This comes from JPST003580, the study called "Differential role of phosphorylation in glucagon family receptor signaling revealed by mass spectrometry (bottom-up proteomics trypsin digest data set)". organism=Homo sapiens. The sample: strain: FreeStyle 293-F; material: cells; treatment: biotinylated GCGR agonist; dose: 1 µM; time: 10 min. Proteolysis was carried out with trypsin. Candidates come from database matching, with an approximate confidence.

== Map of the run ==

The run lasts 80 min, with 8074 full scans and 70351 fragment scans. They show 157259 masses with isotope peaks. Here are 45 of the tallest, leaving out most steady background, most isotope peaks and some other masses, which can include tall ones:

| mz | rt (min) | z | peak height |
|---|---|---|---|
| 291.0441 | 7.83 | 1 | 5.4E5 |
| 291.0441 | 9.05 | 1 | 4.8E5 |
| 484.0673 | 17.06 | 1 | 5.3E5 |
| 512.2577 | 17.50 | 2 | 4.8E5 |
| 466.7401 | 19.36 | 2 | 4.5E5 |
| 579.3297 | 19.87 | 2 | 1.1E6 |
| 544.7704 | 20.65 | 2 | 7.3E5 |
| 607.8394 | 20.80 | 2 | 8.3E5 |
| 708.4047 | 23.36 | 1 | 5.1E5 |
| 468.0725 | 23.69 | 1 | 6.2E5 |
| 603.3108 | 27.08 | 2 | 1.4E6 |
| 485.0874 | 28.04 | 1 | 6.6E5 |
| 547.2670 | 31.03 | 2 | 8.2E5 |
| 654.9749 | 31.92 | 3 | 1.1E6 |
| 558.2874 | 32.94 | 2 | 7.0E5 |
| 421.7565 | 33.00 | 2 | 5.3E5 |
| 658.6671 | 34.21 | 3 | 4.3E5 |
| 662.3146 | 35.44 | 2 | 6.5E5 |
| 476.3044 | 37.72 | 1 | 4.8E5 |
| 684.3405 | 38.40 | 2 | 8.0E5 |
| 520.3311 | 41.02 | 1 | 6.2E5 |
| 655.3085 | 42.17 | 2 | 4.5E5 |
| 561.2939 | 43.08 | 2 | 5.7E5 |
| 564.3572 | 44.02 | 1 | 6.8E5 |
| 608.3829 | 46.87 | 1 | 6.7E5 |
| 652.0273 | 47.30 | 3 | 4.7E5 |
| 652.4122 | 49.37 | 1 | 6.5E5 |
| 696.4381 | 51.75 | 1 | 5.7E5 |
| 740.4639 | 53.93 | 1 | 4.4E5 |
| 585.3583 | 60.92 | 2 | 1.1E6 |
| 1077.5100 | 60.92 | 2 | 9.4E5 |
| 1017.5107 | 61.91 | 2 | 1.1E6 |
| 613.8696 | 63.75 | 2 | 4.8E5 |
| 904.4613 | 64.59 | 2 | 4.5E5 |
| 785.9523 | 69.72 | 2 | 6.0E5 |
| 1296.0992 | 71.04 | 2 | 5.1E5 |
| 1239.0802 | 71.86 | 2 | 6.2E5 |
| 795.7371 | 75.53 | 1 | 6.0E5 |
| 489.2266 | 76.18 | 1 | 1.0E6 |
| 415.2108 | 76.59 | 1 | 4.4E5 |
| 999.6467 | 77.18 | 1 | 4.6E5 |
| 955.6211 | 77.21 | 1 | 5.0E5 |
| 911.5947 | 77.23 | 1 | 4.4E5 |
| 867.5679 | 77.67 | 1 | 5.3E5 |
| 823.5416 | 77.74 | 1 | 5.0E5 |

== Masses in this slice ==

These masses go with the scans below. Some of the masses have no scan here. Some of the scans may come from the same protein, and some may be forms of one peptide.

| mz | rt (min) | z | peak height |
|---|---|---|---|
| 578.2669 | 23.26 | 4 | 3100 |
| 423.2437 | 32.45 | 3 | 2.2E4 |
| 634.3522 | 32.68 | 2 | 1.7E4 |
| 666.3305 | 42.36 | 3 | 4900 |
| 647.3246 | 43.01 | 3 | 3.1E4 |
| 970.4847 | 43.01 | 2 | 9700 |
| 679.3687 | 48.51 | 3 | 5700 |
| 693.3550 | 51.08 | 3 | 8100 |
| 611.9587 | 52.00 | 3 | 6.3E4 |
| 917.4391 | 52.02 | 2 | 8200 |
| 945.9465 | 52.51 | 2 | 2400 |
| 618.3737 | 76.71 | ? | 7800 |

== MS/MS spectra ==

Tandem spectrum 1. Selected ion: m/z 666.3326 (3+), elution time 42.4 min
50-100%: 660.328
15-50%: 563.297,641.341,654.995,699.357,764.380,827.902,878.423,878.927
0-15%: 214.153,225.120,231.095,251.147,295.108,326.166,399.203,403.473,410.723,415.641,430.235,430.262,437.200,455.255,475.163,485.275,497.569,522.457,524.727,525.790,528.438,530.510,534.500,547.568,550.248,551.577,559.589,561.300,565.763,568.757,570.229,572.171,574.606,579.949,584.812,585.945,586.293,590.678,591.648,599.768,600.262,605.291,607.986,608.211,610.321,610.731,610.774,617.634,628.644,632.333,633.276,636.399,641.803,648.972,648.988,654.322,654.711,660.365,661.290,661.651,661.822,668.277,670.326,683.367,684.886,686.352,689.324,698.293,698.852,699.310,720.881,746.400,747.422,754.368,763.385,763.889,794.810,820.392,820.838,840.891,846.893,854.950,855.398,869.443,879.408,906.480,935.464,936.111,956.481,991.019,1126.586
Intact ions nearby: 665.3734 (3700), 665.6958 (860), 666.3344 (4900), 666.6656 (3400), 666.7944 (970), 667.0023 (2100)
Peak assignments: a2 = 214.153, b2-NH3 = 225.120, b3-NH3 = 326.166, y4-H2O = 485.275, y9²⁺ = 563.297, b10-NH3²⁺ = 568.757, y5 = 632.333, y11²⁺ = 641.341, parent-H2O³⁺ = 660.328, b6-H2O = 698.293, y12²⁺ = 698.852, y13-H2O²⁺ = 754.368, y13²⁺ = 763.385, y13²⁺+i = 763.889, y14²⁺ = 827.902, y15²⁺ = 878.423
Top hit: QLTEEDGVH(+57.02)SVIEENIK (very weak)

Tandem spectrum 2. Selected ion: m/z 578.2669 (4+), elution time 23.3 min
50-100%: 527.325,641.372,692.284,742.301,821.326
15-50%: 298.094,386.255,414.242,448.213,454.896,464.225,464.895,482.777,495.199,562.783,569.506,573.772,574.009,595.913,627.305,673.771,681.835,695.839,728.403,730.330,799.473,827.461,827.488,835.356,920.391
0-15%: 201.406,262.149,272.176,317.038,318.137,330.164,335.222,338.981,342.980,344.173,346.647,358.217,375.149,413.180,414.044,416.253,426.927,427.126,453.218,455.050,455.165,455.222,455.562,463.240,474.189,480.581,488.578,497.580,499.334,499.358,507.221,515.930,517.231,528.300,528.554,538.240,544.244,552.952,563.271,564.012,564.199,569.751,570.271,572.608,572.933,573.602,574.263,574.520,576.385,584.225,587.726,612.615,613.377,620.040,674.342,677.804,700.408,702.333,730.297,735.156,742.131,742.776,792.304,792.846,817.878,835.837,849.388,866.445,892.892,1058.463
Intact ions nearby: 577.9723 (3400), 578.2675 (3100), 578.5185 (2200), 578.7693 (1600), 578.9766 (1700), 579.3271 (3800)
Peak assignments: y2 = 262.149, HC(+57.02) internal = 298.094, y6²⁺ = 346.647, b4 = 414.242, y4 = 448.213, b12³⁺ = 464.225, b9²⁺ = 482.777, y12³⁺ = 495.199, a5 = 499.334, b5 = 527.325, b10²⁺ = 562.783, HC(+57.02)EH internal = 564.199, parent-H2O⁴⁺ = 573.772, parent-NH3⁴⁺ = 574.009, parent-NH3⁴⁺+i = 574.263, a6 = 613.377, b11²⁺ = 627.305, b6 = 641.372, y11²⁺ = 673.771, y6 = 692.284, b12²⁺ = 695.839, a7 = 700.408, b7 = 728.403, y12²⁺ = 742.301, a8 = 799.473, y7 = 821.326, b8 = 827.461, y14²⁺ = 835.356, y8 = 920.391
Top hit: RVSALNSVHC(+57.02)EHVEDEGESR (very strong)

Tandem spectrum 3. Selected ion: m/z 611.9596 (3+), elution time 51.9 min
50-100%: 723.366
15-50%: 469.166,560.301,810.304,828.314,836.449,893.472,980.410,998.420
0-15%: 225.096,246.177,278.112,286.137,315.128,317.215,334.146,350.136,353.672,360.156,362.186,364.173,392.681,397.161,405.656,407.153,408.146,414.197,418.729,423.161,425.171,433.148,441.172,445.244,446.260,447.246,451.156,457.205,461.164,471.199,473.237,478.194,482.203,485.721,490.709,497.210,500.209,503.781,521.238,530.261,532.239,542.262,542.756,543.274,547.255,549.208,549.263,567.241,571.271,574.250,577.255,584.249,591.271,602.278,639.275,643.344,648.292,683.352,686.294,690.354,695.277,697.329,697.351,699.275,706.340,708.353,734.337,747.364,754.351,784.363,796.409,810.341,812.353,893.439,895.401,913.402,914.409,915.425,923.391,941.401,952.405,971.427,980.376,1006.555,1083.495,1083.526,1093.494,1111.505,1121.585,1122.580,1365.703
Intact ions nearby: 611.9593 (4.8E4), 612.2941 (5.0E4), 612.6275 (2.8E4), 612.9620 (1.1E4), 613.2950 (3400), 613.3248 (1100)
Peak assignments: SH internal = 225.096, y2 = 246.177, YN internal = 278.112, DLG internal = 286.137, NEA internal = 315.128, y3 = 317.215, y6-NH3²⁺ = 353.672, PFD internal = 360.156, y6²⁺ = 362.186, b7-H2O²⁺ = 405.656, YNE internal = 407.153, NEAV internal = 414.197, y7²⁺ = 418.729, a4 = 441.172, y4 = 446.260, b4-H2O = 451.156, b4 = 469.166, b8²⁺ = 471.199, PFDL internal = 473.237, YNEA internal = 478.194, b9-H2O²⁺ = 490.709, HPFD internal = 497.210, y9²⁺ = 503.781, PFDLG internal = 530.261, y5-NH3 = 543.274, b10-H2O²⁺ = 547.255, y5 = 560.301, PFDLGL internal = 643.344, y12²⁺ = 683.352, b12-NH3²⁺ = 686.294, b6-H2O = 695.277, y6-NH3 = 706.340, y6 = 723.366, b7-H2O = 810.304, b7 = 828.314, y7 = 836.449, y8 = 893.472, a8 = 913.402, b8-H2O = 923.391, b8 = 941.401, b9-H2O = 980.410, b9 = 998.420, y9 = 1006.555, b10-H2O = 1093.494, b10 = 1111.505, y10 = 1121.585, y10+i = 1122.580, y12 = 1365.703
Top hit: EDSHPFDLGLYNEAVK (very strong)

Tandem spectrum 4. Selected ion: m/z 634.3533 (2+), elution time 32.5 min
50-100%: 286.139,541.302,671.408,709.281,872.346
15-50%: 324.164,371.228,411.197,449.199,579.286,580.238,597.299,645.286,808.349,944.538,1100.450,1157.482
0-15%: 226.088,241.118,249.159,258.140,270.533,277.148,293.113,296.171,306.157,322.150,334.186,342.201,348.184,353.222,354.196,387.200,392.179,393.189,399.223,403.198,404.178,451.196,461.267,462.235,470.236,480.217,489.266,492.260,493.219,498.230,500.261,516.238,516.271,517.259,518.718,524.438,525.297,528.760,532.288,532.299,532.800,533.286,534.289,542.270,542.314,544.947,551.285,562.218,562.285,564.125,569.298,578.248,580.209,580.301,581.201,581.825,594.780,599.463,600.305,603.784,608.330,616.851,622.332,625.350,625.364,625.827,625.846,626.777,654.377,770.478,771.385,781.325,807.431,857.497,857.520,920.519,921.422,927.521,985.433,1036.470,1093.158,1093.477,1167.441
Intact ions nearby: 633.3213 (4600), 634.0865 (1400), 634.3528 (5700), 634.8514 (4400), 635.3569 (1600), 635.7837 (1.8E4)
Peak assignments: a3 = 296.171, b3-H2O = 306.157, b3 = 324.164, y3 = 348.184, b4-H2O = 393.189, b4 = 411.197, y4 = 461.267, a5 = 470.236, b5-H2O = 480.217, b5 = 498.230, y10-H2O²⁺ = 532.299, y10²⁺ = 541.302, a6 = 569.298, b6-H2O = 579.286, y11-H2O²⁺ = 581.825, b6 = 597.299, parent-H2O²⁺ = 625.350, parent-NH3²⁺ = 625.846, y6-NH3 = 654.377, y6 = 671.408, y7 = 770.478, b8 = 807.431, y8 = 857.520, b9 = 920.519, y9-NH3 = 927.521, y9 = 944.538
Top hit: SVHSSVPLLNSK (very strong)

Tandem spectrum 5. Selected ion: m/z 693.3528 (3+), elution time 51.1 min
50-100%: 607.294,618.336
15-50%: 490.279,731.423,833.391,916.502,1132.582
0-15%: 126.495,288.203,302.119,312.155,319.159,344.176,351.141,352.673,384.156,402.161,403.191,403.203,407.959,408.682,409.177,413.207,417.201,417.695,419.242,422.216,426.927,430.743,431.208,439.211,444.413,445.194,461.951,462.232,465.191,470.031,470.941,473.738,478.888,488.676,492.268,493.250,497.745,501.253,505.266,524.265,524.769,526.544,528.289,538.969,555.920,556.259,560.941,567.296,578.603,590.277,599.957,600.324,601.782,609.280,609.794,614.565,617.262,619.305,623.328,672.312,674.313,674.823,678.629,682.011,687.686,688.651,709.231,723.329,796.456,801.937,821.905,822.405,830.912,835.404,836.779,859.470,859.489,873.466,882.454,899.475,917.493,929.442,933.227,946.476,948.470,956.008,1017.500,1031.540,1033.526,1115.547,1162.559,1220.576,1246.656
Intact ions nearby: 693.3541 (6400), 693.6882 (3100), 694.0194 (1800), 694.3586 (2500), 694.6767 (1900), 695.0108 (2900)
Peak assignments: y2 = 288.203, b6²⁺ = 352.673, TDGQ internal = 402.161, b7-NH3²⁺ = 408.682, b7²⁺ = 417.201, y3 = 419.242, b3 = 422.216, b8²⁺ = 473.738, y4 = 490.279, b4 = 493.250, b9²⁺ = 524.265, PELTD internal = 556.259, b5-NH3 = 590.277, b11-NH3²⁺ = 601.782, b5 = 607.294, y5 = 618.336, y11²⁺ = 623.328, b12²⁺ = 674.313, parent-NH3³⁺ = 687.686, y6 = 731.423, b15-NH3²⁺ = 821.905, b15-NH3²⁺+i = 822.405, b7 = 833.391, y7 = 859.489, y8-NH3 = 899.475, y8 = 916.502, b8-NH3 = 929.442, b8 = 946.476, y9 = 1031.540, y10-NH3 = 1115.547, y10 = 1132.582, b10 = 1162.559
Top hit: (+57.02)-IHNANPELTDGQIQAMLR (moderate); alternatively IH(+57.02)NANPELTDGQIQAMLR (very weak)
Same sequence; the site is what is uncertain.

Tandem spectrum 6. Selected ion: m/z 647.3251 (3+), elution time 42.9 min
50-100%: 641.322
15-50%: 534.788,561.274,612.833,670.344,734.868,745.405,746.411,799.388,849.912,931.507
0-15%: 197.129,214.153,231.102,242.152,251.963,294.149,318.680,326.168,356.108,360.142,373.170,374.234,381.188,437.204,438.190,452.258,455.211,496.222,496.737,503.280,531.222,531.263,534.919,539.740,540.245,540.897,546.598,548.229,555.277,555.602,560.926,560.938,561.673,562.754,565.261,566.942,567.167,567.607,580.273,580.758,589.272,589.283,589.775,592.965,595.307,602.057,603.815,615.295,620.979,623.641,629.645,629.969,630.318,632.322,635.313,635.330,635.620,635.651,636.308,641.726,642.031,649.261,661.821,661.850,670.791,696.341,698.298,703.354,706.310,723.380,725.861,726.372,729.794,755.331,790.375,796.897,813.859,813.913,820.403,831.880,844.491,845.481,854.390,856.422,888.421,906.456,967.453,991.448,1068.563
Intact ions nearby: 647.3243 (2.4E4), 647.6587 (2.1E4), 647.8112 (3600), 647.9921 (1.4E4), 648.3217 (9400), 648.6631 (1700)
Peak assignments: a2 = 214.153, b2 = 242.152, b3-NH3 = 326.168, TEE internal = 360.142, y3 = 374.234, GVHS internal = 381.188, b4-NH3 = 455.211, b9-H2O²⁺ = 496.222, y4 = 503.280, y9²⁺ = 534.788, b10-H2O²⁺ = 539.740, b10-NH3²⁺ = 540.245, y15³⁺ = 566.942, b11-H2O²⁺ = 589.283, b11-NH3²⁺ = 589.775, y11-H2O²⁺ = 603.815, y11²⁺ = 612.833, y5-NH3 = 615.295, y5 = 632.322, parent-H2O³⁺ = 641.322, y12-NH3²⁺ = 661.821, y12²⁺ = 670.344, b6-H2O = 698.298, y13-H2O²⁺ = 725.861, y13²⁺ = 734.868, y6 = 745.405, b7-H2O = 755.331, y14-H2O²⁺ = 790.375, y14²⁺ = 799.388, b15-H2O²⁺ = 831.880, y7 = 844.491, y15²⁺ = 849.912, b8-H2O = 854.390, b16-H2O²⁺ = 888.421, y16²⁺ = 906.456, y8 = 931.507, b9-H2O = 991.448, y9 = 1068.563
Top hit: QLTEEDGVHSVIEENIK (very strong)

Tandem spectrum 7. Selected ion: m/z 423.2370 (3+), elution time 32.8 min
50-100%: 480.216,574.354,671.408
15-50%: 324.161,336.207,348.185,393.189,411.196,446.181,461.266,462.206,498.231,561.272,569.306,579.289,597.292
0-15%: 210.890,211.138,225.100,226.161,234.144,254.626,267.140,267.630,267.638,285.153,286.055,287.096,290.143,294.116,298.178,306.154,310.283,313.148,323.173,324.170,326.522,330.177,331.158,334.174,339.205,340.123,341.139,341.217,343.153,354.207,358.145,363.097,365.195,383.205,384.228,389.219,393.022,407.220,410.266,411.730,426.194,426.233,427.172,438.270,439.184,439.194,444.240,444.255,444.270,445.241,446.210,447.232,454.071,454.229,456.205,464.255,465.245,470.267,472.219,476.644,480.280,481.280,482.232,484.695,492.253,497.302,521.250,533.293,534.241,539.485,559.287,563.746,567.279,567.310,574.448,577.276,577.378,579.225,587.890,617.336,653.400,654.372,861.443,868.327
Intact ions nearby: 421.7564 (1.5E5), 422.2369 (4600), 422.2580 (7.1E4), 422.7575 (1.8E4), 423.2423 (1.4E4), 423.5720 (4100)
The same neutral mass as scan 4, at another charge and at about the same time. The peaks in common include that scan's b3, b4, b5, b6, y3, y4 and y6.
Peak assignments: HS internal = 225.100, y2 = 234.144, b6-H2O²⁺ = 290.143, b3-H2O = 306.154, b3 = 324.170, y3-H2O = 330.177, y3-NH3 = 331.158, y6²⁺ = 336.207, LLN internal = 341.217, y3 = 348.185, a4 = 383.205, b4-H2O = 393.189, b4 = 411.196, PLLN internal = 438.270, y4-NH3 = 444.240, y4 = 461.266, y9-NH3²⁺ = 464.255, b5-H2O = 480.216, b5 = 498.231, a6 = 569.306, y5 = 574.354, b6-H2O = 579.289, b6 = 597.292, y6-H2O = 653.400, y6-NH3 = 654.372, y6 = 671.408
Top hit: SVHSSVPLLNSK (very strong)

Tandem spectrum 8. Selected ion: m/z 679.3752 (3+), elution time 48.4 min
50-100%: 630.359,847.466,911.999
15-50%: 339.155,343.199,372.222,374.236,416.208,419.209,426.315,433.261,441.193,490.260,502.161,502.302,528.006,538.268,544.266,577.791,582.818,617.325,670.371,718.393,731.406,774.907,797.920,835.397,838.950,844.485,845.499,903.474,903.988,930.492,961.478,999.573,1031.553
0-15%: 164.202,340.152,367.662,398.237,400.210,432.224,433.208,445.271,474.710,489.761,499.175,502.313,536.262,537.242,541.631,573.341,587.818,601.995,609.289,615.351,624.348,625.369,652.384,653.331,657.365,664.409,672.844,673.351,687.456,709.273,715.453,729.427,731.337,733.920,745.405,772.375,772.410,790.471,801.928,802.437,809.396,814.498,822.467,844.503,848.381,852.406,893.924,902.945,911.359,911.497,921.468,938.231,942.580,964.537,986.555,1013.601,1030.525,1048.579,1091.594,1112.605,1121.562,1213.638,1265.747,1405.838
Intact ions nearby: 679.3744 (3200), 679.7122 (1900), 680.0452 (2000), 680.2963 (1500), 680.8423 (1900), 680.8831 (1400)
Peak assignments: b3 = 343.199, y3 = 374.236, y4 = 445.271, y5 = 502.302, y6 = 573.341, b10-H2O²⁺ = 587.818, y12-NH3²⁺ = 624.348, y7 = 630.359, y8 = 731.406, b7 = 772.375, y15²⁺ = 797.920, y16-NH3²⁺ = 838.950, y9 = 844.485, y16²⁺ = 847.466, y17²⁺ = 911.497
Top hit: TIQVENSH(+57.02)LILTGAGALNK (weak); alternatively TIQVE(+57.02)NSHLILTGAGALNK (very weak)
Same sequence; the site is what is uncertain.

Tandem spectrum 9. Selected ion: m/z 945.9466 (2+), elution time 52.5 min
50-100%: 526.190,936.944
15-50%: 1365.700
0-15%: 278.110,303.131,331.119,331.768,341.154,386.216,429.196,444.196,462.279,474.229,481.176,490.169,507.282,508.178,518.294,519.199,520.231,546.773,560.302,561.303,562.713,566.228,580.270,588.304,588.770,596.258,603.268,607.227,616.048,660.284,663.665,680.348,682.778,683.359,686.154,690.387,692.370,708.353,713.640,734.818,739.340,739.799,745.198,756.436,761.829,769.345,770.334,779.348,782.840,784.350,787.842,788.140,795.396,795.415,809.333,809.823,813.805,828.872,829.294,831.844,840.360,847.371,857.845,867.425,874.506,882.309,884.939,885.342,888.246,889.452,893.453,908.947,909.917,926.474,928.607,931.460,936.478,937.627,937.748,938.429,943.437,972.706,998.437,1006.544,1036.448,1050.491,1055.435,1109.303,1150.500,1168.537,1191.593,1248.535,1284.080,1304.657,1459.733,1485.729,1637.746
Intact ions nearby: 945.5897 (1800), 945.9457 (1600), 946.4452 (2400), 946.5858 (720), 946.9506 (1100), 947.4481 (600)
Against scan 3, this peptide measures about 57.02 Da heavier. The peaks in common include that scan's y5, y9, y12 and y12²⁺. Shifted by that mass: scan 3's b4 to 526.190, b7 to 885.342, b8 to 998.437, b9 to 1055.435, b10 to 1168.537.
Peak assignments: b4-H2O = 508.178, b4 = 526.190, y5 = 560.302, y10²⁺ = 561.303, y12²⁺ = 683.359, b13²⁺ = 787.842, y14²⁺ = 795.396, b7 = 885.342, parent-H2O²⁺ = 936.944, b8 = 998.437, y9 = 1006.544, b9 = 1055.435, b10-H2O = 1150.500, b10 = 1168.537, y12 = 1365.700, y13-NH3 = 1485.729
Top hit: (+57.02)-EDSHPFDLGLYNEAVK (weak); alternatively EDSH(+57.02)PFDLGLYNEAVK (very weak); alternatively ED(+57.02)SHPFDLGLYNEAVK (very weak); alternatively E(+57.02)DSHPFDLGLYNEAVK (very weak)
Same sequence; the site is what is uncertain.

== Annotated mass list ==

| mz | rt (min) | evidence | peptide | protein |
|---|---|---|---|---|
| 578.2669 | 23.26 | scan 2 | RVSALNSVHC(+57.02)EHVEDEGESR | ACACA |
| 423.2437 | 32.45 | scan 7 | SVHSSVPLLNSK | ACACA |
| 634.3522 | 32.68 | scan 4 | SVHSSVPLLNSK | ACACA |
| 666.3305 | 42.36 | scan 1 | QLTEEDGVH(+57.02)SVIEENIK (only a guess) | ACACA, if the peptide is right |
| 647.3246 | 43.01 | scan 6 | QLTEEDGVHSVIEENIK | ACACA |
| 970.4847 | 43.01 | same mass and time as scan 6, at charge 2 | QLTEEDGVHSVIEENIK | ACACA |
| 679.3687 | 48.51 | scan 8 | TIQVENSH(+57.02)LILTGAGALNK (uncertain) | ACACA, if the peptide is right |
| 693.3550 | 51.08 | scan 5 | (+57.02)-IHNANPELTDGQIQAMLR (uncertain) | ACACA, if the peptide is right |
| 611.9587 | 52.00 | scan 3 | EDSHPFDLGLYNEAVK | RPA3 |
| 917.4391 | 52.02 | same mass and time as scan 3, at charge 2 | EDSHPFDLGLYNEAVK | RPA3 |
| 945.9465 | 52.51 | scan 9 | (+57.02)-EDSHPFDLGLYNEAVK (uncertain) | RPA3, if the peptide is right |
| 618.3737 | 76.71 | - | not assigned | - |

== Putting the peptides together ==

- Scans 2, 4, 6 and 7: 3 peptides of Acetyl-CoA carboxylase 1 (ACACA, Q13085). These scans cover residues 1760-1779, 1905-1916 and 2277-2293 of its 2346 residues. Scans 1, 5 and 8 may belong here too.